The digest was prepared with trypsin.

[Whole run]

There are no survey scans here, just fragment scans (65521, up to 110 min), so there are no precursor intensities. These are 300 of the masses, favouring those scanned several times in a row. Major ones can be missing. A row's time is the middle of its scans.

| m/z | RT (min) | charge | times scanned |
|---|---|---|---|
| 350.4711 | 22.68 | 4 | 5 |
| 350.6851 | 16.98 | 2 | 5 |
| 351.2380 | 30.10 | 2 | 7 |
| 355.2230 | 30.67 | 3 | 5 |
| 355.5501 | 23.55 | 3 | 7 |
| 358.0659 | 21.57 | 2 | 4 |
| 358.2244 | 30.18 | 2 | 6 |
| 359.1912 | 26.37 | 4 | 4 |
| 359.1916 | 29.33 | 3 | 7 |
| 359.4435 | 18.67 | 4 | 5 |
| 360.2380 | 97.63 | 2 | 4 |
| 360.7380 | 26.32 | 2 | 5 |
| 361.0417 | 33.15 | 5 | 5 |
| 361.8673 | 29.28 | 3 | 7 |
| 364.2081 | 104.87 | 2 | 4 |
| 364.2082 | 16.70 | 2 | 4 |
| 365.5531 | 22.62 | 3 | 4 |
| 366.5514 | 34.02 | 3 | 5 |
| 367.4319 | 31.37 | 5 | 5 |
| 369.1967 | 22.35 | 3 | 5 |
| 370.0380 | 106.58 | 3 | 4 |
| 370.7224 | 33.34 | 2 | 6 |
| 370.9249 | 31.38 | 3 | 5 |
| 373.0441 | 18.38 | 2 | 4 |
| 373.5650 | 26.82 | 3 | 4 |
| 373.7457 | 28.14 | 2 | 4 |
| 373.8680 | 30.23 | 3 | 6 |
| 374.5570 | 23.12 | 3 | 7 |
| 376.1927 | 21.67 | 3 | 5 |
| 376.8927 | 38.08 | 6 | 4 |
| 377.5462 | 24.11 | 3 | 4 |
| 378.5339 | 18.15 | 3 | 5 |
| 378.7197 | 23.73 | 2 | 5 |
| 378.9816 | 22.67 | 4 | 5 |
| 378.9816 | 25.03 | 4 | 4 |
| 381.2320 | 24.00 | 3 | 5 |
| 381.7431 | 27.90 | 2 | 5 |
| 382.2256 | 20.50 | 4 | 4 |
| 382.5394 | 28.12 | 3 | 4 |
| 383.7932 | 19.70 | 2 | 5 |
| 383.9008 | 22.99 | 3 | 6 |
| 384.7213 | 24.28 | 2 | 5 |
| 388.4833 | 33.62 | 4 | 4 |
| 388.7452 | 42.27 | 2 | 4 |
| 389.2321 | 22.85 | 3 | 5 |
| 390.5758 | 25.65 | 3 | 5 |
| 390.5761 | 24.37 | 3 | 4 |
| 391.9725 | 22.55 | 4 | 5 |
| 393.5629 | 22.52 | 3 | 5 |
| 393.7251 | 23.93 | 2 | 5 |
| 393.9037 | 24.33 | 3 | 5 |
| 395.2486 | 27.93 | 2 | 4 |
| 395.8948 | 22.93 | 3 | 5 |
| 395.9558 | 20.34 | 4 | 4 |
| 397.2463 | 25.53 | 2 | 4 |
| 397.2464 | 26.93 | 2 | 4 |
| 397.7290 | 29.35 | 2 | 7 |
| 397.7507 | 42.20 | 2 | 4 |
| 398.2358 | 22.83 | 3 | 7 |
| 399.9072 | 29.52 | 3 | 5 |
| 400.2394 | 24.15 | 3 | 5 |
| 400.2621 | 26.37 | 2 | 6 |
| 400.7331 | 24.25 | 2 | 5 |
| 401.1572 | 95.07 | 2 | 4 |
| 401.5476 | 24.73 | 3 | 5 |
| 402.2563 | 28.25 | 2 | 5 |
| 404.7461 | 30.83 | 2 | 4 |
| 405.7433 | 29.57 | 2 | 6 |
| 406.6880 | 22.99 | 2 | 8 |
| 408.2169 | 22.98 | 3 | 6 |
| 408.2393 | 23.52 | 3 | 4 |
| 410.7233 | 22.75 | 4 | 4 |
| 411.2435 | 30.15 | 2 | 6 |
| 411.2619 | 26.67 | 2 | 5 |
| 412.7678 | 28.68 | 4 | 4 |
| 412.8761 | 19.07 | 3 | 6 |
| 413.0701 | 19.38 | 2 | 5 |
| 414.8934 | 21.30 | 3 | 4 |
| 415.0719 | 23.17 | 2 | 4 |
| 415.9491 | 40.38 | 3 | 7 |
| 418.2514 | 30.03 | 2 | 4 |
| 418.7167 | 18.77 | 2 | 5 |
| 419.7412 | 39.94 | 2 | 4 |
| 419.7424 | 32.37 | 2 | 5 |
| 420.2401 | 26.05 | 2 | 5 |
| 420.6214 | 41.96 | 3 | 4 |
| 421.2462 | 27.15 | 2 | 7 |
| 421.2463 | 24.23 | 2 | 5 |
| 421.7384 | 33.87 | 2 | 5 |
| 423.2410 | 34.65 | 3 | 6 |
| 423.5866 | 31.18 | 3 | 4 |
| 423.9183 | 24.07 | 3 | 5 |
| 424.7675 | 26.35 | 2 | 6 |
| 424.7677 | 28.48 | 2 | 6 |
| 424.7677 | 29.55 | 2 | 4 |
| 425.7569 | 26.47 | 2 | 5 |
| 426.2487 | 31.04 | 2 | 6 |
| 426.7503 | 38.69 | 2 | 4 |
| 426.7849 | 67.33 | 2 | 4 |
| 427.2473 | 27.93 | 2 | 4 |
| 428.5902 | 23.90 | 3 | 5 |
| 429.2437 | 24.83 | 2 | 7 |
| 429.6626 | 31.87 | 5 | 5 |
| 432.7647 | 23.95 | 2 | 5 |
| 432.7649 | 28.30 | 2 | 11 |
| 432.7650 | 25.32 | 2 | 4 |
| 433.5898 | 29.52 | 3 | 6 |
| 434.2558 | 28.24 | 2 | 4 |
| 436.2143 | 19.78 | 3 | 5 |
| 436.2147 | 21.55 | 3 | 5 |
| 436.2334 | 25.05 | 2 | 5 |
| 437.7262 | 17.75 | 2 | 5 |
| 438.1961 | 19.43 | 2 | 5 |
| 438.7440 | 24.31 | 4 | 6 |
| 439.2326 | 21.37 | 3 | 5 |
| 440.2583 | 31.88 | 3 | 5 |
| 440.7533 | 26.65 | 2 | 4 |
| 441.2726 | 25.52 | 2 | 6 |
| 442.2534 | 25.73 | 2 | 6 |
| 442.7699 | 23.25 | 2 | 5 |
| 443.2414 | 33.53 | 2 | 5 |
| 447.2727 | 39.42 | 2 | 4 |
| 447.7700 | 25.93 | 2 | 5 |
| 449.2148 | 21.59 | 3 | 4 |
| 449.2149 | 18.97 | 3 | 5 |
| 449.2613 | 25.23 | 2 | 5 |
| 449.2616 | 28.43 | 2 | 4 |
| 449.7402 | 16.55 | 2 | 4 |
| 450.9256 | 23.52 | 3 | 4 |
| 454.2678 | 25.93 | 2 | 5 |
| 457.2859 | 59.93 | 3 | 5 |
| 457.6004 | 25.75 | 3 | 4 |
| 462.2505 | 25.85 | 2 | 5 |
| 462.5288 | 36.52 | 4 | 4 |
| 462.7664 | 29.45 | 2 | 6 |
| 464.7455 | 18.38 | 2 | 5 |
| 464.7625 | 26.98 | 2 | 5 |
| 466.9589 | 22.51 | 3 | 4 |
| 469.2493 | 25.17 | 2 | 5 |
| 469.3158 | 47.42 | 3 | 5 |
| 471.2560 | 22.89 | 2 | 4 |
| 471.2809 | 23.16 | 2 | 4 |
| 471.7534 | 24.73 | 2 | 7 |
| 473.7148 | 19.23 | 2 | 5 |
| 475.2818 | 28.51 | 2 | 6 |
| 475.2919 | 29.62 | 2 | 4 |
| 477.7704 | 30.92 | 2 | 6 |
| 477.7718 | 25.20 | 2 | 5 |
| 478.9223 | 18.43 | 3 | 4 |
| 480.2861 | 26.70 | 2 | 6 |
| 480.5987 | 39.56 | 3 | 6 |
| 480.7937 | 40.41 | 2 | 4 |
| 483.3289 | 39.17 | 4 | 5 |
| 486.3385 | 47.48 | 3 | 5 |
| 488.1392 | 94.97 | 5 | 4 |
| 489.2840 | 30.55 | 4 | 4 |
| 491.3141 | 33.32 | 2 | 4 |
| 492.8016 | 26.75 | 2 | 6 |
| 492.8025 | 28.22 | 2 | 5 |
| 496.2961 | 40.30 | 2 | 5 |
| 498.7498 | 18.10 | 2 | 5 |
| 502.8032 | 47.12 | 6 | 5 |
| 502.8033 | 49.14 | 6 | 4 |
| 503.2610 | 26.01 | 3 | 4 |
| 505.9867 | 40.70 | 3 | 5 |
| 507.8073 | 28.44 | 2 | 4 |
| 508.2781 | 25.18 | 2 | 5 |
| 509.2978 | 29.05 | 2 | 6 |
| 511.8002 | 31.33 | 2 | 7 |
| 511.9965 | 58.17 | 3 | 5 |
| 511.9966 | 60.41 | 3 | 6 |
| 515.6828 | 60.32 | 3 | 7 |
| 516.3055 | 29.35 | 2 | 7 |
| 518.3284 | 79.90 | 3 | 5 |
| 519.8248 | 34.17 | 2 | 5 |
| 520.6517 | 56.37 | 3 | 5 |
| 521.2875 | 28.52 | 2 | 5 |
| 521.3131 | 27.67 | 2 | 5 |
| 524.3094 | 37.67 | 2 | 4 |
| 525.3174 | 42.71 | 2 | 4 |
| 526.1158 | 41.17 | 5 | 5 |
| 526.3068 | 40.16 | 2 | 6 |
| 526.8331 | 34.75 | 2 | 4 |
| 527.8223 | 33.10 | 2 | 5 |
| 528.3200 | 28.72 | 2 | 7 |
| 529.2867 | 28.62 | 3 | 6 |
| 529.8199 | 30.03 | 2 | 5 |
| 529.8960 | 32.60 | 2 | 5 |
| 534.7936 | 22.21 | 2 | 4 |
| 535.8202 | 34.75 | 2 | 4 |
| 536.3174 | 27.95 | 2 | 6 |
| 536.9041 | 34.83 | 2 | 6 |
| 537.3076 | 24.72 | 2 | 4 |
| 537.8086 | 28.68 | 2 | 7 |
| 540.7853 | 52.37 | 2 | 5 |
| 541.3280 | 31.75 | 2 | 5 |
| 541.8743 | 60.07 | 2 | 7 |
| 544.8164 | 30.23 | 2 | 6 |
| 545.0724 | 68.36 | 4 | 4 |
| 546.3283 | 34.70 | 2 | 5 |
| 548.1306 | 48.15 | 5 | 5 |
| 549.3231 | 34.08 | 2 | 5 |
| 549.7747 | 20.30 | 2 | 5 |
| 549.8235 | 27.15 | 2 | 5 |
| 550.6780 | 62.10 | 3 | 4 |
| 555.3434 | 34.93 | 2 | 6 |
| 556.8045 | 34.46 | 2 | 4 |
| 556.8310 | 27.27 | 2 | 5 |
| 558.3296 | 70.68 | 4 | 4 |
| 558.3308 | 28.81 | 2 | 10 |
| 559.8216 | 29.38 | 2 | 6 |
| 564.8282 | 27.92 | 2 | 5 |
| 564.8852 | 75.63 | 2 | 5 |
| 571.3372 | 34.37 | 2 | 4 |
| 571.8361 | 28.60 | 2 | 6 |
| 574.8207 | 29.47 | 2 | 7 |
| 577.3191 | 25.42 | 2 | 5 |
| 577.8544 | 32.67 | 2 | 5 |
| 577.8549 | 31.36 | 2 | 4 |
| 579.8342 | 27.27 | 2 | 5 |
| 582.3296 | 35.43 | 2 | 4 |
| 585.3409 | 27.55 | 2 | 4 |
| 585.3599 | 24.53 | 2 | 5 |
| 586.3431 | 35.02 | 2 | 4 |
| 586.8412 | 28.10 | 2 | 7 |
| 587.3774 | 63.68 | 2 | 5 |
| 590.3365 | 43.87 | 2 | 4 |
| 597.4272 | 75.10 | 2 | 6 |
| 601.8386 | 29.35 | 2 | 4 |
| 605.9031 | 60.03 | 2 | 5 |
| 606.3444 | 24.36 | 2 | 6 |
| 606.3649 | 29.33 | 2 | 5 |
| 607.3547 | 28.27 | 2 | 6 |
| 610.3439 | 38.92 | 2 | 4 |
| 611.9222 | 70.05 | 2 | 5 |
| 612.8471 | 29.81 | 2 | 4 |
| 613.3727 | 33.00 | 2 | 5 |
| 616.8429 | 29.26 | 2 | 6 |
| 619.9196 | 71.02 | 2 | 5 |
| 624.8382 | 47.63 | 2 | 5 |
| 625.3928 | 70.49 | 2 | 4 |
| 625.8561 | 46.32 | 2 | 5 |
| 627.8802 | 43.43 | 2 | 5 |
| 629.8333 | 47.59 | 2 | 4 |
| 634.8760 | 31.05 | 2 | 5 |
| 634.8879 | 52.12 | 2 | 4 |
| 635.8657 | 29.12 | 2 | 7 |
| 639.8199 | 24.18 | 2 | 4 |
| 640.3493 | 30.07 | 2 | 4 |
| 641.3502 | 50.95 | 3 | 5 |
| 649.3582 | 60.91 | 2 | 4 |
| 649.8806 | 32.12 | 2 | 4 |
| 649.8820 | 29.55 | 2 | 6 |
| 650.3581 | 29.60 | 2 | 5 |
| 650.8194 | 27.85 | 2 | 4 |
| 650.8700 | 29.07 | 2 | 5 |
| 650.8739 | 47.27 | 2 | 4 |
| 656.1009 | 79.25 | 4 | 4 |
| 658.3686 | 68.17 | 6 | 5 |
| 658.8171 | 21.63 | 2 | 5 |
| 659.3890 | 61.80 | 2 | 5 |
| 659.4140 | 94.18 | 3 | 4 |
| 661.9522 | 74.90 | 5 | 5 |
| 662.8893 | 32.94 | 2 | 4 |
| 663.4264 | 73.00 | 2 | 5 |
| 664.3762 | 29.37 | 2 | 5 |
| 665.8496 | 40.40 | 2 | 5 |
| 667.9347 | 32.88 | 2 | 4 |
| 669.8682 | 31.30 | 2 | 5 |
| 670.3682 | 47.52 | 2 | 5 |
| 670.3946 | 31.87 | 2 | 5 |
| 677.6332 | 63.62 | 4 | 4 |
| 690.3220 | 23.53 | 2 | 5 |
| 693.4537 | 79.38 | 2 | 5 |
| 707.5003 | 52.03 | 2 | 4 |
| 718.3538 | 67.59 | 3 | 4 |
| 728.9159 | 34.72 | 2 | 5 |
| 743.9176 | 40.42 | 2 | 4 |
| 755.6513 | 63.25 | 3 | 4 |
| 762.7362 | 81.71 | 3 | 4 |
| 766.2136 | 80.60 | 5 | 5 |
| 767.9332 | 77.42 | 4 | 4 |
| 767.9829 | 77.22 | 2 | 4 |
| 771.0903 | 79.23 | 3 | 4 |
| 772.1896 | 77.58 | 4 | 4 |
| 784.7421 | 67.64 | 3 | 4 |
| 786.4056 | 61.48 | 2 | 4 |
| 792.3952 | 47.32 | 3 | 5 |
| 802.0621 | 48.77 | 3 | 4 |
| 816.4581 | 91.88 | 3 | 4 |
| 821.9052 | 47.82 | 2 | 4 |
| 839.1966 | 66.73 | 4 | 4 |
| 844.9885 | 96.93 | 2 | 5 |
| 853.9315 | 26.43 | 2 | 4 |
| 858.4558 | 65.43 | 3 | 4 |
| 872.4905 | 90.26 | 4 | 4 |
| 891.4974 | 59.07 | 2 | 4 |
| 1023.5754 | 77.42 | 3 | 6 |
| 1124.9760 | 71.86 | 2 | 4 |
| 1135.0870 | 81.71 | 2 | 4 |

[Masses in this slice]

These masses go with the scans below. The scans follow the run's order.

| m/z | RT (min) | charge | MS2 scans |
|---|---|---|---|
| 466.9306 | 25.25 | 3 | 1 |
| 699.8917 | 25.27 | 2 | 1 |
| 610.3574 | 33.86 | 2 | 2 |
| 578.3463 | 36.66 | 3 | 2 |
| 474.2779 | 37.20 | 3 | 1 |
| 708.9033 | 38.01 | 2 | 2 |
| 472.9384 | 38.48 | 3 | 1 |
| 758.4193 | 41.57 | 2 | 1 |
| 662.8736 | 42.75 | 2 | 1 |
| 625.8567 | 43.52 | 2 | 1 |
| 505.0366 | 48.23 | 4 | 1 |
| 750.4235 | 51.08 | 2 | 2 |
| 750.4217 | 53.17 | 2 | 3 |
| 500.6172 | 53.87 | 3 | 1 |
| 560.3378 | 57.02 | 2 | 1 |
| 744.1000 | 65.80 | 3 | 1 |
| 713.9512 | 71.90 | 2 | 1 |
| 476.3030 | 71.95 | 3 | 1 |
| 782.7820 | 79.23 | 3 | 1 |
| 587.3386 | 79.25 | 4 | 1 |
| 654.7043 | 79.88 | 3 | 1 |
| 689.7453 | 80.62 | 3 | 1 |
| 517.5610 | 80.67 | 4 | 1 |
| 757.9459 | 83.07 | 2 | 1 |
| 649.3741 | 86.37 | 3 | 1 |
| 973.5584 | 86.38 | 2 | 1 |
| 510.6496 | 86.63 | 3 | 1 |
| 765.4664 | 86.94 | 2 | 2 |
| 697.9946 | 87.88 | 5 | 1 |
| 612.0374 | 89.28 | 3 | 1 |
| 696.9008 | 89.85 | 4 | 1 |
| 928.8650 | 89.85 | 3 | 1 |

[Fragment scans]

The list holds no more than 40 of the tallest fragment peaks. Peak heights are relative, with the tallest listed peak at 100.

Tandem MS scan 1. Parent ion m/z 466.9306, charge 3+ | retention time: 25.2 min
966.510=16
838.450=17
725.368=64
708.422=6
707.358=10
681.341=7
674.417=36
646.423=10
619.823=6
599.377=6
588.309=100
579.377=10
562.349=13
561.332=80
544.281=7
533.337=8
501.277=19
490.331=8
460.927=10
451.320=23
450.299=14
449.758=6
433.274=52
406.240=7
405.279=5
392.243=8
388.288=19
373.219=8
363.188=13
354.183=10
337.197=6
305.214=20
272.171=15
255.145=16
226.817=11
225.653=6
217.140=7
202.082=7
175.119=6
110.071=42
Best hit: [TMTpro]-QQLHSQTPR, probability 0.99
Peak annotations:
* 110.07 = immonium H
* 175.12 = y1
* 255.15 = y2-NH3
* 272.17 = y2
* 305.21 = cleaved tag
* 354.18 = y6-H2O++
* 363.19 = y6++
* 373.22 = y3
* 405.28 = a1
* 406.24 = b4++
* 433.27 = b1
* 449.76 = b5++
* 460.93 = p-H2O+++
* 501.28 = y4
* 533.34 = a2
* 561.33 = b2
* 588.31 = y5
* 646.42 = a3
* 674.42 = b3
* 707.36 = y6-H2O
* 725.37 = y6
* 838.45 = y7
* 966.51 = y8

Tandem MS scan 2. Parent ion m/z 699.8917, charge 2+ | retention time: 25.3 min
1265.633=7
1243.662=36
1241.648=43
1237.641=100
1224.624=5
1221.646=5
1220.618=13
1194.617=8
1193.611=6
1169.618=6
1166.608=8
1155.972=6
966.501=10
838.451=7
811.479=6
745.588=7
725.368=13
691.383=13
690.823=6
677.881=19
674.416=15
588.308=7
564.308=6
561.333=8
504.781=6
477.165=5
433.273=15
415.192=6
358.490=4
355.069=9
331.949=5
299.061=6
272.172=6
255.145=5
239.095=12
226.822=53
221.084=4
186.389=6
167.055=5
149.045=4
The same neutral mass as scan 1, in a different charge state and at about the same time. Shared peaks include scan 1's b1, b2, b3, y2, y5, y6, y7 and y8.
Best hit: [TMTpro]-QQLHSQTPR, probability 0.99
Peak annotations:
* 255.15 = y2-NH3
* 272.17 = y2
* 433.27 = b1
* 504.78 = b6-H2O++
* 561.33 = b2
* 564.31 = b7++
* 588.31 = y5
* 674.42 = b3
* 691.38 = p-NH3++
* 725.37 = y6
* 811.48 = b4
* 838.45 = y7
* 966.50 = y8

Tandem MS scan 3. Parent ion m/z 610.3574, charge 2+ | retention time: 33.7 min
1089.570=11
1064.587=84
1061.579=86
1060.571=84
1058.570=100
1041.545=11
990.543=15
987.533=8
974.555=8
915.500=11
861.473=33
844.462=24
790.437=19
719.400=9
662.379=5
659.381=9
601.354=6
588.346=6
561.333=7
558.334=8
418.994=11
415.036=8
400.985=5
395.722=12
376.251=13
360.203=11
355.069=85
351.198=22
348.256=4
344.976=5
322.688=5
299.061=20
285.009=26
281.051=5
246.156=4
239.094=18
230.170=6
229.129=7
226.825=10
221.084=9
Best hit: [TMTpro]-AGQTGAAIAR, probability 0.99
Peak annotations:
* 229.13 = y2-NH3
* 246.16 = y2
* 348.26 = a1
* 376.25 = b1
* 558.33 = y6
* 561.33 = b3
* 601.35 = p-H2O++
* 659.38 = y7
* 662.38 = b4
* 719.40 = b5
* 790.44 = b6
* 844.46 = y9
* 861.47 = b7
* 974.56 = b8

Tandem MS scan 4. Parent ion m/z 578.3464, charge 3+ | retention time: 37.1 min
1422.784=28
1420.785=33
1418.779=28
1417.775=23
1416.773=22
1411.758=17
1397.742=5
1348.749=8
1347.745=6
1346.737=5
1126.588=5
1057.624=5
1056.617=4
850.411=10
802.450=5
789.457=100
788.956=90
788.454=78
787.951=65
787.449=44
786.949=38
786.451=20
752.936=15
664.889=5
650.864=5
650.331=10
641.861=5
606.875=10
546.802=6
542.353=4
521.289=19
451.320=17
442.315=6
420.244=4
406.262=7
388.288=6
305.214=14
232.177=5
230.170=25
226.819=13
Best hit: [TMTpro]-TDQ[Deamidated]AEK[TMTpro]K[TMTpro], probability 0.80
Peak annotations:
* 305.21 = cleaved tag
* 406.26 = b1
* 442.32 = y2++
* 451.32 = y1
* 521.29 = b2
* 542.35 = y4++
* 606.88 = y5++
* 641.86 = b6++
* 650.33 = b3
* 850.41 = b5

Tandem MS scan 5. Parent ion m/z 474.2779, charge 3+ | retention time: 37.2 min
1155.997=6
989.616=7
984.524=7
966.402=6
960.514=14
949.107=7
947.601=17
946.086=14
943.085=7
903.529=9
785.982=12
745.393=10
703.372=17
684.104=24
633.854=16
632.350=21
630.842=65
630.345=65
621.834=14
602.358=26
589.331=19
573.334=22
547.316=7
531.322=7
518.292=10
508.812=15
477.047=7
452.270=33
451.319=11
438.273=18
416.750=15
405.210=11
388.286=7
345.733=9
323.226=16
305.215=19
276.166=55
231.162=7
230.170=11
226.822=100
Best hit: [TMTpro]-RSAVNAIETR, probability 0.99
Peak annotations:
* 231.16 = b1++
* 276.17 = y2
* 305.22 = cleaved tag
* 405.21 = y3
* 416.75 = b5++
* 452.27 = b6++
* 508.81 = b7++
* 518.29 = y4
* 531.32 = b2-NH3
* 573.33 = b8++
* 589.33 = y5
* 602.36 = b3-NH3
* 703.37 = y6
* 903.53 = b6
* 960.51 = y9

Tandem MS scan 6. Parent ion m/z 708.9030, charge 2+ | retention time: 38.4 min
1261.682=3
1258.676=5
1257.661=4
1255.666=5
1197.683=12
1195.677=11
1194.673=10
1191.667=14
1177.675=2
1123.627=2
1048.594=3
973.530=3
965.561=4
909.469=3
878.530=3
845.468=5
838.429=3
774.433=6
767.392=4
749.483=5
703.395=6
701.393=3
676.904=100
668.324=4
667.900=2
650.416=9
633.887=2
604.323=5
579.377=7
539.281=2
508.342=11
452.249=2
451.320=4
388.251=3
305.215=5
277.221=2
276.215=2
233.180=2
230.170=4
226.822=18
Best hit: [TMTpro]-M[Oxidation]SEVAAGK[TMTpro], probability 0.99
Peak annotations:
* 305.22 = cleaved tag
* 451.32 = y1
* 452.25 = b1
* 508.34 = y2
* 539.28 = b2
* 579.38 = y3
* 604.32 = b3-CH4SO
* 650.42 = y4
* 668.32 = b3
* 676.90 = p-CH4SO++
* 703.40 = b4-CH4SO
* 749.48 = y5
* 767.39 = b4
* 774.43 = b5-CH4SO
* 838.43 = b5
* 845.47 = b6-CH4SO
* 878.53 = y6
* 909.47 = b6
* 965.56 = y7

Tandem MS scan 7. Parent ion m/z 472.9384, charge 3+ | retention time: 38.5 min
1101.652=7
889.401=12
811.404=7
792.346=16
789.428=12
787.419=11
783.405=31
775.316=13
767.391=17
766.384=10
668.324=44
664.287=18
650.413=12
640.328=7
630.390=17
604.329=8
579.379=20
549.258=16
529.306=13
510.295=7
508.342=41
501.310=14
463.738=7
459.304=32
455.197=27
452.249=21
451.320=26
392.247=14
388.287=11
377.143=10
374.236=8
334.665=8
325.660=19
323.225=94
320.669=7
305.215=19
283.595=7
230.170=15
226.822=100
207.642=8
Same neutral mass as scan 6, in a different charge state and at about the same time. Recurring here: scan 6's b1, b3, b4, y1, y2, y3 and y4.
Best hit: [TMTpro]-M[Oxidation]SEVAAGK[TMTpro], probability 0.99
Peak annotations:
* 305.22 = cleaved tag
* 451.32 = y1
* 452.25 = b1
* 508.34 = y2
* 579.38 = y3
* 604.33 = b3-CH4SO
* 640.33 = a3
* 650.41 = y4
* 668.32 = b3
* 767.39 = b4

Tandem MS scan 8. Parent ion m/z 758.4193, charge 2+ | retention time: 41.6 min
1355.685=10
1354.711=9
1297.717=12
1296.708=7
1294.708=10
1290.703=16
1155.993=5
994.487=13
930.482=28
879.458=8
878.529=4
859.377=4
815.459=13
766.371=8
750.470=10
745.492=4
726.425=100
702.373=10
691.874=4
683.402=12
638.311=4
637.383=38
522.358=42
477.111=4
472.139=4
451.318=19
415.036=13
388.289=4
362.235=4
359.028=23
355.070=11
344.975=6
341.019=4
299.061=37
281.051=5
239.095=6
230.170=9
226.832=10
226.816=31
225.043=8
Best hit: [TMTpro]-GM[Oxidation]EGAIN[Deamidated]AK[TMTpro], probability 0.99
Peak annotations:
* 362.24 = b1
* 451.32 = y1
* 522.36 = y2
* 637.38 = y3
* 638.31 = b3
* 702.37 = b5-CH4SO
* 726.43 = p-CH4SO++
* 750.47 = y4
* 766.37 = b5
* 815.46 = b6-CH4SO
* 878.53 = y6
* 879.46 = b6
* 930.48 = b7-CH4SO
* 994.49 = b7

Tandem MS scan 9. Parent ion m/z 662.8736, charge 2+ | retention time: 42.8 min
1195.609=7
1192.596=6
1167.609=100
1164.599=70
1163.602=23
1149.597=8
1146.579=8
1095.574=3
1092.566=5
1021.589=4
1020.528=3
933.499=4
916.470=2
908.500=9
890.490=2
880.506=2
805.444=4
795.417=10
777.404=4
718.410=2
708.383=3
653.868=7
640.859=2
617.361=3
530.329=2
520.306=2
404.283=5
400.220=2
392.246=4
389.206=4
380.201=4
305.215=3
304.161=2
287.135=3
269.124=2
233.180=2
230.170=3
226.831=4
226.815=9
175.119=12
Best hit: [TMTpro]-SQSTSLIER, probability 0.99
Peak annotations:
* 175.12 = y1
* 287.14 = y2-NH3
* 304.16 = y2
* 305.22 = cleaved tag
* 389.21 = int STSL
* 392.25 = b1
* 400.22 = y3-NH3
* 520.31 = b2
* 530.33 = y4
* 617.36 = y5
* 653.87 = p-H2O++
* 708.38 = b4
* 718.41 = y6
* 777.40 = b5-H2O
* 795.42 = b5
* 805.44 = y7
* 880.51 = a6
* 890.49 = b6-H2O
* 908.50 = b6
* 916.47 = y8-NH3
* 933.50 = y8
* 1021.59 = b7

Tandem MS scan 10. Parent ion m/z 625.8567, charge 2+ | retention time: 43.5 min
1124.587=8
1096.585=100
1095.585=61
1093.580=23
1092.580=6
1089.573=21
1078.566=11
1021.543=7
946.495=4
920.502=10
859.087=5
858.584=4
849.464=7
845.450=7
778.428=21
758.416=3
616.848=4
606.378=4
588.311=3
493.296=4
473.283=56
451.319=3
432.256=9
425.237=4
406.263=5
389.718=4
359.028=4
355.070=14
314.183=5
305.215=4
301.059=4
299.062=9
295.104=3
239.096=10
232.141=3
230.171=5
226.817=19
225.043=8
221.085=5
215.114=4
Best hit: [TMTpro]-TSLGDAAVGR, probability 0.99
Peak annotations:
* 215.11 = y2-NH3
* 232.14 = y2
* 305.22 = cleaved tag
* 314.18 = y3-NH3
* 406.26 = b1
* 473.28 = y5
* 493.30 = b2
* 588.31 = y6
* 606.38 = b3
* 616.85 = p-H2O++
* 758.42 = y8
* 778.43 = b5
* 845.45 = y9
* 849.46 = b6
* 920.50 = b7

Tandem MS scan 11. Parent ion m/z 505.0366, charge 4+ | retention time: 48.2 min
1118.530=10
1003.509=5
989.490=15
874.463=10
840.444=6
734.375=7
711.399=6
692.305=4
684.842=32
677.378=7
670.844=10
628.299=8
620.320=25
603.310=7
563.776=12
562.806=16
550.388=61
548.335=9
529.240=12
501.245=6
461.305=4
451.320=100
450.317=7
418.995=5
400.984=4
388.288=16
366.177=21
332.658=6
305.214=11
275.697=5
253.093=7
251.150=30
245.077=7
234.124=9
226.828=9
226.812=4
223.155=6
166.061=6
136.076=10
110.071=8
Best hit: LHDYYK[TMTpro]DEVVK[TMTpro], probability 0.99
Peak annotations:
* 110.07 = immonium H
* 136.08 = immonium Y
* 223.16 = a2
* 245.08 = int DE
* 251.15 = b2
* 253.09 = int HD
* 275.70 = y2++
* 305.21 = cleaved tag
* 366.18 = b3
* 451.32 = y1
* 501.25 = a4
* 529.24 = b4
* 548.34 = int K[TMTpro]D
* 550.39 = y2
* 562.81 = b6++
* 620.32 = b7++
* 677.38 = int K[TMTpro]DE
* 684.84 = b8++
* 692.31 = b5
* 711.40 = int YK[TMTpro]D
* 734.38 = b9++
* 840.44 = int YK[TMTpro]DE
* 874.46 = int DYYK[TMTpro]

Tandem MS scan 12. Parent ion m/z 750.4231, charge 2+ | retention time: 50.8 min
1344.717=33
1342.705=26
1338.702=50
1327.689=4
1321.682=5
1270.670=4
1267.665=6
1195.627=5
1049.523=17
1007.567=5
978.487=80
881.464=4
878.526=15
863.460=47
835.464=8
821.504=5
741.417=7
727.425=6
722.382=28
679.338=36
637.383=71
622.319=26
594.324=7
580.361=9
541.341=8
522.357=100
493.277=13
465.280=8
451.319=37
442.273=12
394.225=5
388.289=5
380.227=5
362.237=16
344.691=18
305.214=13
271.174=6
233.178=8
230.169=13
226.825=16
Compared with scan 8, the neutral mass is about 15.99 Da lighter. Shared peaks include scan 8's b1, y1, y2, y3 and y6. Moved by the same mass: that scan's b3 to 622.32, b6 to 863.46, b7 to 978.49.
Best hit: [TMTpro]-GMEGAIN[Deamidated]AK[TMTpro], probability 0.99
Peak annotations:
* 305.21 = cleaved tag
* 362.24 = b1
* 451.32 = y1
* 465.28 = a2
* 493.28 = b2
* 522.36 = y2
* 594.32 = a3
* 622.32 = b3
* 637.38 = y3
* 679.34 = b4
* 741.42 = p-H2O++
* 821.50 = y5
* 835.46 = a6
* 863.46 = b6
* 878.53 = y6
* 978.49 = b7
* 1007.57 = y7
* 1049.52 = b8

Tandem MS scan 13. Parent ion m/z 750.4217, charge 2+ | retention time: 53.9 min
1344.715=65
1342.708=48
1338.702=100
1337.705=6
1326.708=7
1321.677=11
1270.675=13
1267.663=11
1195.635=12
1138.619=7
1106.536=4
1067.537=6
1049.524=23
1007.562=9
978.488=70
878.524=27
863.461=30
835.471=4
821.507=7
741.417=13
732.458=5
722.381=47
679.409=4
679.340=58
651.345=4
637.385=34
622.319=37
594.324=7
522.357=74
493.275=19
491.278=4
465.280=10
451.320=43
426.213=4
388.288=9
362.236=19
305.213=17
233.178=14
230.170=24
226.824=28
Same precursor as scan 12, but 3 min later. The peaks in common include that scan's b7, b8, y1, y2, y3, y5, y6 and y7.
Best hit: [TMTpro]-GMEGAIN[Deamidated]AK[TMTpro], probability 0.99
Peak annotations:
* 305.21 = cleaved tag
* 362.24 = b1
* 451.32 = y1
* 465.28 = a2
* 493.28 = b2
* 522.36 = y2
* 594.32 = a3
* 622.32 = b3
* 637.39 = y3
* 651.35 = a4
* 679.34 = b4
* 732.46 = y4-H2O
* 741.42 = p-H2O++
* 821.51 = y5
* 835.47 = a6
* 863.46 = b6
* 878.52 = y6
* 978.49 = b7
* 1007.56 = y7
* 1049.52 = b8
* 1138.62 = y8

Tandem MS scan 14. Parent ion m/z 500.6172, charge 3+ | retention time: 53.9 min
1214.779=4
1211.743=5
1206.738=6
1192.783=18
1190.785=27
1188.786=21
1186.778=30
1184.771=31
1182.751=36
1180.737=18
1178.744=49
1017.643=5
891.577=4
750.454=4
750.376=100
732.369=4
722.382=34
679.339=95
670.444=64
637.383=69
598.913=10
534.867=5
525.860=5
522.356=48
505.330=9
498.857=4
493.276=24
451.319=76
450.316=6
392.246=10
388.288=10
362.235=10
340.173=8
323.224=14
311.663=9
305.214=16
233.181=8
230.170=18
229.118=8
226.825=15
Same neutral mass as scan 13, in a different charge state and at about the same time. The peaks in common include that scan's b1, b2, b4, y1, y2 and y3.
Best hit: [TMTpro]-GMEGAIN[Deamidated]AK[TMTpro], probability 0.99
Peak annotations:
* 229.12 = int IN[Deamidated]
* 305.21 = cleaved tag
* 362.24 = b1
* 451.32 = y1
* 493.28 = b2
* 505.33 = y2-NH3
* 522.36 = y2
* 637.38 = y3
* 679.34 = b4
* 722.38 = a5
* 732.37 = b5-H2O
* 750.38 = b5

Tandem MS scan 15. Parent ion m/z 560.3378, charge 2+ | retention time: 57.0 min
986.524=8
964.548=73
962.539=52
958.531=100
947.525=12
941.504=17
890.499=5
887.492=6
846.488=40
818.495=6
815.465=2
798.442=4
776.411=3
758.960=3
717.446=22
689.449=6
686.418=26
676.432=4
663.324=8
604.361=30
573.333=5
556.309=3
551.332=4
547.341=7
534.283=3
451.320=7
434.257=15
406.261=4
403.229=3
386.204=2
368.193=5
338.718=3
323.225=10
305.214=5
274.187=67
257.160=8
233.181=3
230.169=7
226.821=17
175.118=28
Best hit: [TMTpro]-ELGIEVR, probability 0.99
Peak annotations:
* 175.12 = y1
* 257.16 = y2-NH3
* 274.19 = y2
* 305.21 = cleaved tag
* 386.20 = y3-NH3
* 403.23 = y3
* 406.26 = a1
* 434.26 = b1
* 547.34 = b2
* 551.33 = p-H2O++
* 556.31 = y5-NH3
* 573.33 = y5
* 604.36 = b3
* 686.42 = y6
* 689.45 = a4
* 717.45 = b4
* 818.50 = a5
* 846.49 = b5

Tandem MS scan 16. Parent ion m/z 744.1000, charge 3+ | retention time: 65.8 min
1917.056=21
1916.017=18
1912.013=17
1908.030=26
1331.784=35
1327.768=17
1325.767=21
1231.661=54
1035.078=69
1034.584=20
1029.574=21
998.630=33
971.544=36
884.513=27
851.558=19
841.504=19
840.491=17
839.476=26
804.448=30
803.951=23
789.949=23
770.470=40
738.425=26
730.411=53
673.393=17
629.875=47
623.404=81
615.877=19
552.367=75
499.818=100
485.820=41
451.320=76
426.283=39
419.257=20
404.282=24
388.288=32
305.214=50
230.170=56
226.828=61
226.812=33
Best hit: [TMTpro]-NK[TMTpro]FPYSNFATK[TMTpro] at M+1, probability 0.99
Peak annotations:
* 305.21 = cleaved tag
* 419.26 = b1
* 426.28 = b2++
* 451.32 = y1
* 499.82 = b3++
* 552.37 = y2
* 623.40 = y3
* 629.88 = b5++
* 673.39 = b6++
* 730.41 = b7++
* 770.47 = y4
* 803.95 = b8++
* 804.45 = b8++ isotope
* 840.49 = int K[TMTpro]FPY
* 851.56 = b2
* 884.51 = y5
* 971.54 = y6
* 998.63 = b3
* 1231.66 = y8
* 1327.77 = b6-H2O

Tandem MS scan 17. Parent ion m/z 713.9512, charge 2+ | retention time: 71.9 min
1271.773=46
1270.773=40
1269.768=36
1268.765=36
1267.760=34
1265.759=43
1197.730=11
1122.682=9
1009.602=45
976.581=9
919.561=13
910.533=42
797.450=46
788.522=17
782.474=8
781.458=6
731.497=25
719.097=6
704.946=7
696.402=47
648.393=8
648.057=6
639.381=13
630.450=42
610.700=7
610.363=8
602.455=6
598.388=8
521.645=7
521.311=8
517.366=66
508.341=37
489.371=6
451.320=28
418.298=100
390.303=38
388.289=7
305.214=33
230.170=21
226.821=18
Best hit: [TMTpro]-IVLTGMGK[TMTpro], probability 0.99
Peak annotations:
* 305.21 = cleaved tag
* 390.30 = a1
* 418.30 = b1
* 451.32 = y1
* 489.37 = a2
* 508.34 = y2
* 517.37 = b2
* 602.46 = a3
* 630.45 = b3
* 639.38 = y3
* 696.40 = y4
* 704.95 = p-H2O++
* 731.50 = b4
* 788.52 = b5
* 797.45 = y5
* 910.53 = y6
* 919.56 = b6
* 976.58 = b7
* 1009.60 = y7

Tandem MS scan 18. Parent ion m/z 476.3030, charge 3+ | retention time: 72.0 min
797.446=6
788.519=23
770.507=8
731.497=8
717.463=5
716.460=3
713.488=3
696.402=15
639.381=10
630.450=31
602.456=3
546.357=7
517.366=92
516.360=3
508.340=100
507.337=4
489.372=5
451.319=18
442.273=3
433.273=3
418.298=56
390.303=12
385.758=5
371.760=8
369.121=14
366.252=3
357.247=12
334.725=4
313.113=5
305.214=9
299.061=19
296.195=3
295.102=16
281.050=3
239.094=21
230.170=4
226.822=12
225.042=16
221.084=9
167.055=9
The same neutral mass as scan 17, at another charge and at about the same time. Recurring here: that scan's b3, b4, b5, y1, y2, y3, y4 and y5.
Best hit: [TMTpro]-IVLTGMGK[TMTpro], probability 0.99
Peak annotations:
* 305.21 = cleaved tag
* 390.30 = a1
* 418.30 = b1
* 451.32 = y1
* 489.37 = a2
* 508.34 = y2
* 517.37 = b2
* 602.46 = a3
* 630.45 = b3
* 639.38 = y3
* 696.40 = y4
* 713.49 = b4-H2O
* 731.50 = b4
* 770.51 = b5-H2O
* 788.52 = b5
* 797.45 = y5

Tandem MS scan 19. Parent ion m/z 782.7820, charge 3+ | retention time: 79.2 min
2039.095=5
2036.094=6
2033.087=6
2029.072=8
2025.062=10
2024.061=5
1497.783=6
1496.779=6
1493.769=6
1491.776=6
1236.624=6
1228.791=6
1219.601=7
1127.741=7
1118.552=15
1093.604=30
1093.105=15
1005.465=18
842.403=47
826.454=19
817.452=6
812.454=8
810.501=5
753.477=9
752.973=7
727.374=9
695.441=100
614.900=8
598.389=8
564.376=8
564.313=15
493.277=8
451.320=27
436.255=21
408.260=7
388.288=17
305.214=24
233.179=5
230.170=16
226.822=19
Best hit: [TMTpro]-MGAYDYLTK[TMTpro]PFK[TMTpro], probability 0.99
Peak annotations:
* 305.21 = cleaved tag
* 408.26 = a1
* 436.26 = b1
* 451.32 = y1
* 493.28 = b2
* 564.31 = b3
* 564.38 = y4++
* 598.39 = y2
* 614.90 = y5++
* 695.44 = y3
* 727.37 = b4
* 752.97 = y7++
* 753.48 = y7++ isotope
* 810.50 = int YLTK[TMTpro]
* 817.45 = b9-H2O++
* 826.45 = b9++
* 842.40 = b5
* 1005.47 = b6
* 1118.55 = b7
* 1127.74 = y4
* 1219.60 = b8
* 1228.79 = y5

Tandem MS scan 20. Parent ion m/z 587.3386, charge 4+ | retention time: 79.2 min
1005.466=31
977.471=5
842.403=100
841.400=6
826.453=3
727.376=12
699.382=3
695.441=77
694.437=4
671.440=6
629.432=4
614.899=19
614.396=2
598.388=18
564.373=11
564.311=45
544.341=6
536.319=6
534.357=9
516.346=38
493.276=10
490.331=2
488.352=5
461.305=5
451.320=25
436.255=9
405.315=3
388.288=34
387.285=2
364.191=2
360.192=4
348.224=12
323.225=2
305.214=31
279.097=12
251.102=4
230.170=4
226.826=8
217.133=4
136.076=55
The same neutral mass as scan 19, in a different charge state and at about the same time. Shared peaks include that scan's b5, b6, b9++, y1, y2, y3, y4++ and y5++.
Best hit: [TMTpro]-MGAYDYLTK[TMTpro]PFK[TMTpro], probability 0.99
Peak annotations:
* 136.08 = immonium Y
* 251.10 = int YD-CO
* 279.10 = int YD
* 305.21 = cleaved tag
* 348.22 = y3++
* 436.26 = b1
* 451.32 = y1
* 493.28 = b2
* 516.35 = int TK[TMTpro]-H2O
* 534.36 = int TK[TMTpro]
* 536.32 = a3
* 564.31 = b3
* 564.37 = y4++
* 598.39 = y2
* 614.90 = y5++
* 671.44 = y6++
* 695.44 = y3
* 699.38 = a4
* 727.38 = b4
* 826.45 = b9++
* 842.40 = b5
* 977.47 = a6
* 1005.47 = b6

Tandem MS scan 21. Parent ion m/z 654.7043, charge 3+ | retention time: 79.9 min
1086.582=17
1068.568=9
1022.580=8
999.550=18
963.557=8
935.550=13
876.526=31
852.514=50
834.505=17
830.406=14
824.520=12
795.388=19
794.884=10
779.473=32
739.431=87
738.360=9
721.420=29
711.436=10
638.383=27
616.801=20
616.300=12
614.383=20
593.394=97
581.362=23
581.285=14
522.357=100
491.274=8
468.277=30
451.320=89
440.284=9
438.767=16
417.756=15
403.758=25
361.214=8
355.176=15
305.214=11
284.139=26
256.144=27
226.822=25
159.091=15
Best hit: [TMTpro]-YLGTIM[Oxidation]SPWAAK[TMTpro], probability 0.99
Peak annotations:
* 159.09 = immonium W
* 256.14 = int PW-CO
* 284.14 = int PW
* 305.21 = cleaved tag
* 355.18 = int PWA
* 438.77 = y5++
* 440.28 = a1
* 451.32 = y1
* 468.28 = b1
* 522.36 = y2
* 581.36 = b2
* 593.39 = y3
* 638.38 = b3
* 711.44 = a4
* 721.42 = b4-H2O
* 739.43 = b4
* 779.47 = y4
* 824.52 = a5
* 834.51 = b5-H2O
* 852.51 = b5
* 876.53 = y5
* 935.55 = b6-CH4SO
* 963.56 = y6
* 999.55 = b6
* 1022.58 = b7-CH4SO
* 1068.57 = b7-H2O
* 1086.58 = b7

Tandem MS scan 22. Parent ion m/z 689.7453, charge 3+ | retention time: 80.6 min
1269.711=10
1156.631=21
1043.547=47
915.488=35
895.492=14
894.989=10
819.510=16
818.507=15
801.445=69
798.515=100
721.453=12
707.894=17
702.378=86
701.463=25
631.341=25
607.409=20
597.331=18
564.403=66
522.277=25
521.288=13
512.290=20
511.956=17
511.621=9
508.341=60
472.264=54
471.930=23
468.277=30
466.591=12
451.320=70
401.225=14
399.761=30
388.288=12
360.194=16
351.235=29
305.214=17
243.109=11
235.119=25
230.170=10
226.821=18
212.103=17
Best hit: [TMTpro]-YYAVNQIIPHLK[TMTpro], probability 0.99
Peak annotations:
* 235.12 = int PH
* 243.11 = int NQ
* 305.21 = cleaved tag
* 351.24 = y3++
* 399.76 = y4++
* 451.32 = y1
* 468.28 = b1
* 564.40 = y2
* 631.34 = b2
* 701.46 = y3
* 702.38 = b3
* 798.52 = y4
* 801.45 = b4
* 915.49 = b5
* 1043.55 = b6
* 1156.63 = b7
* 1269.71 = b8

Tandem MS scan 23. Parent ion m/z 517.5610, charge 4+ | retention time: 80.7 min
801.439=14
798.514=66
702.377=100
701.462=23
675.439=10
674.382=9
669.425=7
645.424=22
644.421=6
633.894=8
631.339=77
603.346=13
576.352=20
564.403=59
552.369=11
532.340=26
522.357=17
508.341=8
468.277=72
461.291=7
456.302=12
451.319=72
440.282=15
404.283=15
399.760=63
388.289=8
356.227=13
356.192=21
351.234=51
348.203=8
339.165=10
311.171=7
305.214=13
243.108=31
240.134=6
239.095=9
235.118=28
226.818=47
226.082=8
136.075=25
Same neutral mass as scan 22, at another charge and at about the same time. Shared peaks include scan 22's b3, b4, y1, y2, y3, y3++, y4 and y4++.
Best hit: [TMTpro]-YYAVNQIIPHLK[TMTpro], probability 0.99
Peak annotations:
* 136.08 = immonium Y
* 235.12 = int PH
* 243.11 = int NQ
* 305.21 = cleaved tag
* 348.20 = int IPH
* 351.23 = y3++
* 356.19 = int NQI
* 399.76 = y4++
* 440.28 = a1
* 451.32 = y1
* 456.30 = y5++
* 468.28 = b1
* 564.40 = y2
* 603.35 = a2
* 631.34 = b2
* 633.89 = y8++
* 674.38 = a3
* 701.46 = y3
* 702.38 = b3
* 798.51 = y4
* 801.44 = b4

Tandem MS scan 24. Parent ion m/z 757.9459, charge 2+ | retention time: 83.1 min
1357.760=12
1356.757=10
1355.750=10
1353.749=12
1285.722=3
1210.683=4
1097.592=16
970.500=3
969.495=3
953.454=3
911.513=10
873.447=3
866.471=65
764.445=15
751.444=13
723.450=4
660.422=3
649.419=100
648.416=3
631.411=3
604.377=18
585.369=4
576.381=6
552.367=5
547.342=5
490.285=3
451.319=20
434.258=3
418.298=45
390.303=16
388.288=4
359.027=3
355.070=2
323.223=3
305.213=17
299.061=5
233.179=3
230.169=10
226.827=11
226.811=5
Best hit: [TMTpro]-LWFDPTK[TMTpro], probability 0.99
Peak annotations:
* 305.21 = cleaved tag
* 390.30 = a1
* 418.30 = b1
* 451.32 = y1
* 552.37 = y2
* 576.38 = a2
* 604.38 = b2
* 631.41 = y3-H2O
* 649.42 = y3
* 723.45 = a3
* 751.44 = b3
* 764.45 = y4
* 866.47 = b4
* 911.51 = y5
* 1097.59 = y6

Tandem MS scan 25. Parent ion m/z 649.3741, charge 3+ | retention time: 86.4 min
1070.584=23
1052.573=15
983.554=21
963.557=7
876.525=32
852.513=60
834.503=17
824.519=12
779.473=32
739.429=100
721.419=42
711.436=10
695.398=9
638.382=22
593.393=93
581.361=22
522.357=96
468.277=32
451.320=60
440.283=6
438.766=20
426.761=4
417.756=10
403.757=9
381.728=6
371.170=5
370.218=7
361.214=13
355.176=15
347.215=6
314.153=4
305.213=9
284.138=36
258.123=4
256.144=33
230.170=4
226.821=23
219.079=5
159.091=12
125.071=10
Relative to scan 21, the neutral mass is about 15.99 Da lighter. Shared peaks include that scan's b5, y1, y2, y3, y4, y5, y5++ and y6. Moved by the same mass: scan 21's b6 to 983.55, b7 to 1070.58.
Best hit: [TMTpro]-YLGTIMSPWAAK[TMTpro], probability 0.99
Peak annotations:
* 159.09 = immonium W
* 219.08 = int MS
* 256.14 = int PW-CO
* 258.12 = int WA
* 284.14 = int PW
* 305.21 = cleaved tag
* 355.18 = int PWA
* 371.17 = int SPW
* 381.73 = y4-NH3++
* 438.77 = y5++
* 440.28 = a1
* 451.32 = y1
* 468.28 = b1
* 522.36 = y2
* 581.36 = b2
* 593.39 = y3
* 638.38 = b3
* 711.44 = a4
* 721.42 = b4-H2O
* 739.43 = b4
* 779.47 = y4
* 824.52 = a5
* 834.50 = b5-H2O
* 852.51 = b5
* 876.53 = y5
* 963.56 = y6
* 983.55 = b6
* 1052.57 = b7-H2O
* 1070.58 = b7

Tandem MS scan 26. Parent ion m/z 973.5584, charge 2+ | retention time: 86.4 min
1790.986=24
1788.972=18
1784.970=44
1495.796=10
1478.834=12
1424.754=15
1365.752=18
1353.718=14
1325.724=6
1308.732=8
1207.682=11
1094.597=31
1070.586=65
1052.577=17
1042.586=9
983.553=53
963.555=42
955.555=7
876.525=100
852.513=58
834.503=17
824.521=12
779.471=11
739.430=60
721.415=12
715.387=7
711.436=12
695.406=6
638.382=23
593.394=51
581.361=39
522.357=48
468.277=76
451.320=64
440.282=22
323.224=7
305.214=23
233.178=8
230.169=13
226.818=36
Same neutral mass as scan 25, at another charge and at about the same time. Recurring here: scan 25's b6, b7, y1, y2, y3, y4, y5 and y6.
Best hit: [TMTpro]-YLGTIMSPWAAK[TMTpro], probability 0.99
Peak annotations:
* 305.21 = cleaved tag
* 440.28 = a1
* 451.32 = y1
* 468.28 = b1
* 522.36 = y2
* 581.36 = b2
* 593.39 = y3
* 638.38 = b3
* 711.44 = a4
* 721.42 = b4-H2O
* 739.43 = b4
* 779.47 = y4
* 824.52 = a5
* 834.50 = b5-H2O
* 852.51 = b5
* 876.53 = y5
* 955.56 = a6
* 963.56 = y6
* 983.55 = b6
* 1042.59 = a7
* 1052.58 = b7-H2O
* 1070.59 = b7
* 1094.60 = y7
* 1207.68 = y8
* 1308.73 = y9
* 1325.72 = a9
* 1353.72 = b9
* 1365.75 = y10
* 1424.75 = b10
* 1478.83 = y11
* 1495.80 = b11

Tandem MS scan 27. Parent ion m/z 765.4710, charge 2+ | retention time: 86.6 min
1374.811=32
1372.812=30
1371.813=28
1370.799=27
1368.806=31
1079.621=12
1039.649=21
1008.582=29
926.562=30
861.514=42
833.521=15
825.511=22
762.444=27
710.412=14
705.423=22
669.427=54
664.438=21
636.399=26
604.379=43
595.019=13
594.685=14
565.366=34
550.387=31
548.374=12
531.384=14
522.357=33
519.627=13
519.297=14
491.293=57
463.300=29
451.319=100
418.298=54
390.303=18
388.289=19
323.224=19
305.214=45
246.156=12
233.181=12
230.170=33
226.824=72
Best hit: [TMTpro]-WLTGVFAK[TMTpro], probability 0.99
Peak annotations:
* 305.21 = cleaved tag
* 451.32 = y1
* 463.30 = a1
* 491.29 = b1
* 522.36 = y2
* 604.38 = b2
* 669.43 = y3
* 705.42 = b3
* 762.44 = b4
* 825.51 = y5
* 833.52 = a5
* 861.51 = b5
* 926.56 = y6
* 1008.58 = b6
* 1039.65 = y7
* 1079.62 = b7

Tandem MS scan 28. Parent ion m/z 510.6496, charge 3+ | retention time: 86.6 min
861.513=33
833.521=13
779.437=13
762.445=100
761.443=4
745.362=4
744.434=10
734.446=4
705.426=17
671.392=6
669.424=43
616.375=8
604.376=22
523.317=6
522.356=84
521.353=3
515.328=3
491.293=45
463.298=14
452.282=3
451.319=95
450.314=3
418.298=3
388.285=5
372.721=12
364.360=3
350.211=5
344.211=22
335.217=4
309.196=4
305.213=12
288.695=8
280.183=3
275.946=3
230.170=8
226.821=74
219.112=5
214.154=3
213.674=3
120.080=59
The same neutral mass as scan 27, in a different charge state and at about the same time. The peaks in common include scan 27's b1, b2, b3, b4, b5, y1, y2 and y3.
Best hit: [TMTpro]-WLTGVFAK[TMTpro], probability 0.99
Peak annotations:
* 120.08 = immonium F
* 219.11 = int FA
* 305.21 = cleaved tag
* 335.22 = y3++
* 451.32 = y1
* 463.30 = a1
* 491.29 = b1
* 522.36 = y2
* 604.38 = b2
* 669.42 = y3
* 705.43 = b3
* 734.45 = a4
* 744.43 = b4-H2O
* 762.45 = b4
* 833.52 = a5
* 861.51 = b5

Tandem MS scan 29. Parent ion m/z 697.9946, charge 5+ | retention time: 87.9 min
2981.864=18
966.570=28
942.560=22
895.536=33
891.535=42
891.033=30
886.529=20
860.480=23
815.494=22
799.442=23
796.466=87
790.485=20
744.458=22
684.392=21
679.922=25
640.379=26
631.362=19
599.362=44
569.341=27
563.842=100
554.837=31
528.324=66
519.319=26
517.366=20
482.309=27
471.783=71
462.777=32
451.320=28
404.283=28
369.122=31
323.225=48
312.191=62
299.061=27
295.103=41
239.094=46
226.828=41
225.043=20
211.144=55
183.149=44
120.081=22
Best hit: unknown

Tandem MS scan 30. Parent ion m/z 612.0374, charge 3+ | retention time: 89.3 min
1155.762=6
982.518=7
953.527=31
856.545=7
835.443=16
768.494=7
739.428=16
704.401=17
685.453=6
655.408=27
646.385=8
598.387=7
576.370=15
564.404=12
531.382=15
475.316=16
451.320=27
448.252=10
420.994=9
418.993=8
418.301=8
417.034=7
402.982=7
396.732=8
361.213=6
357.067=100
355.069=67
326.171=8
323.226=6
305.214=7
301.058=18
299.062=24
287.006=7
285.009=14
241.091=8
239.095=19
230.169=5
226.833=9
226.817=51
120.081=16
Best hit: [TMTpro]-GITYVDILGFK[TMTpro], probability 0.99
Peak annotations:
* 120.08 = immonium F
* 305.21 = cleaved tag
* 451.32 = y1
* 475.32 = b2
* 576.37 = b3
* 598.39 = y2
* 655.41 = y3
* 739.43 = b4
* 768.49 = y4
* 953.53 = b6

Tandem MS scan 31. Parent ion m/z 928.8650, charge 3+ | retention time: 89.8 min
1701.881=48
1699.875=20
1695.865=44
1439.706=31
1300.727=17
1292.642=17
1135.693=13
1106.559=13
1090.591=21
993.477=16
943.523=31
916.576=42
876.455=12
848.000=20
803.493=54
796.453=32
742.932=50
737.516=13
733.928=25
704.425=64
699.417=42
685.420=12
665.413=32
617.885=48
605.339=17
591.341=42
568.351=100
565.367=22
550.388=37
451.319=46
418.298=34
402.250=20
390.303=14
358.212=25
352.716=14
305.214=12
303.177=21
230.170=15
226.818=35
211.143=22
Best hit: [TMTpro]-K[TMTpro]SPVDVYSPLFFMDVK[TMTpro], probability 0.99
Peak annotations:
* 211.14 = int PL
* 305.21 = cleaved tag
* 358.21 = int PLF
* 451.32 = y1
* 550.39 = y2
* 568.35 = b5++
* 617.89 = b6++
* 665.41 = y3
* 699.42 = b7++
* 733.93 = b8-H2O++
* 737.52 = b1
* 742.93 = b8++
* 796.45 = y4
* 848.00 = b10++
* 943.52 = y5
* 1090.59 = y6
* 1135.69 = b5
* 1300.73 = y8

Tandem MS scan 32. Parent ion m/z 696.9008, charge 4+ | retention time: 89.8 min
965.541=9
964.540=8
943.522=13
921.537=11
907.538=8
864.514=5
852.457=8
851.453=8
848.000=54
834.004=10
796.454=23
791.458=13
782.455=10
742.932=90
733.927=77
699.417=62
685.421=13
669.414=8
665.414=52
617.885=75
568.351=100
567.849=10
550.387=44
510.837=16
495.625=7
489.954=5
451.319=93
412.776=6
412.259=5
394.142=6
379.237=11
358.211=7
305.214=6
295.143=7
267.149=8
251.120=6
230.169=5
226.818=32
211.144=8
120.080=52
Same neutral mass as scan 31, in a different charge state and at about the same time. Recurring here: scan 31's b7++, b8++, b10++, y1, y2, y3, y4 and y5.
Best hit: [TMTpro]-K[TMTpro]SPVDVYSPLFFMDVK[TMTpro], probability 0.99
Peak annotations:
* 120.08 = immonium F
* 211.14 = int PL
* 267.15 = int FF-CO
* 295.14 = int FF
* 305.21 = cleaved tag
* 358.21 = int PLF
* 394.14 = int FMD
* 412.78 = b2++
* 451.32 = y1
* 510.84 = b4++
* 550.39 = y2
* 568.35 = b5++
* 617.89 = b6++
* 665.41 = y3
* 699.42 = b7++
* 733.93 = b8-H2O++
* 742.93 = b8++
* 782.46 = b9-H2O++
* 791.46 = b9++
* 796.45 = y4
* 848.00 = b10++
* 921.54 = b11++
* 943.52 = y5

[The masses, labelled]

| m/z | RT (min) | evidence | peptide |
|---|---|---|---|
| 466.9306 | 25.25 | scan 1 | [TMTpro]-QQLHSQTPR |
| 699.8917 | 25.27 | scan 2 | [TMTpro]-QQLHSQTPR |
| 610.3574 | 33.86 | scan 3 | [TMTpro]-AGQTGAAIAR |
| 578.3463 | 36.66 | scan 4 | [TMTpro]-TDQ[Deamidated]AEK[TMTpro]K[TMTpro] (uncertain) |
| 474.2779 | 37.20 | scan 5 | [TMTpro]-RSAVNAIETR |
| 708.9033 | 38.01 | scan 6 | [TMTpro]-M[Oxidation]SEVAAGK[TMTpro] |
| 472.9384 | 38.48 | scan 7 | [TMTpro]-M[Oxidation]SEVAAGK[TMTpro] |
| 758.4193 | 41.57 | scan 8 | [TMTpro]-GM[Oxidation]EGAIN[Deamidated]AK[TMTpro] |
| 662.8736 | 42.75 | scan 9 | [TMTpro]-SQSTSLIER |
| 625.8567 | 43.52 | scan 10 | [TMTpro]-TSLGDAAVGR |
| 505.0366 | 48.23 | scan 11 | LHDYYK[TMTpro]DEVVK[TMTpro] |
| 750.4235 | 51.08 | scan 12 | [TMTpro]-GMEGAIN[Deamidated]AK[TMTpro] |
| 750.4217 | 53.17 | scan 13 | [TMTpro]-GMEGAIN[Deamidated]AK[TMTpro] |
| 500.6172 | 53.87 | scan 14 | [TMTpro]-GMEGAIN[Deamidated]AK[TMTpro] |
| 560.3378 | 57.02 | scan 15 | [TMTpro]-ELGIEVR |
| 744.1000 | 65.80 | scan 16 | [TMTpro]-NK[TMTpro]FPYSNFATK[TMTpro] at M+1 |
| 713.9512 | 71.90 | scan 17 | [TMTpro]-IVLTGMGK[TMTpro] |
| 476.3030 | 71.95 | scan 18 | [TMTpro]-IVLTGMGK[TMTpro] |
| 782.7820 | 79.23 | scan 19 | [TMTpro]-MGAYDYLTK[TMTpro]PFK[TMTpro] |
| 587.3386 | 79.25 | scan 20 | [TMTpro]-MGAYDYLTK[TMTpro]PFK[TMTpro] |
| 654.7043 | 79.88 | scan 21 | [TMTpro]-YLGTIM[Oxidation]SPWAAK[TMTpro] |
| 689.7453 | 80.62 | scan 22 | [TMTpro]-YYAVNQIIPHLK[TMTpro] |
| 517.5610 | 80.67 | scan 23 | [TMTpro]-YYAVNQIIPHLK[TMTpro] |
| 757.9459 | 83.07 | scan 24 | [TMTpro]-LWFDPTK[TMTpro] |
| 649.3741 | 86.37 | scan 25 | [TMTpro]-YLGTIMSPWAAK[TMTpro] |
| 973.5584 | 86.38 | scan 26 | [TMTpro]-YLGTIMSPWAAK[TMTpro] |
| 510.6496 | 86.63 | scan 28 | [TMTpro]-WLTGVFAK[TMTpro] |
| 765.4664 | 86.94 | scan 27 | [TMTpro]-WLTGVFAK[TMTpro] |
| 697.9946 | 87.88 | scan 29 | not assigned |
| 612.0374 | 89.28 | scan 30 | [TMTpro]-GITYVDILGFK[TMTpro] |
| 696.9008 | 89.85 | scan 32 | [TMTpro]-K[TMTpro]SPVDVYSPLFFMDVK[TMTpro] |
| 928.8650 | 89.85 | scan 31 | [TMTpro]-K[TMTpro]SPVDVYSPLFFMDVK[TMTpro] |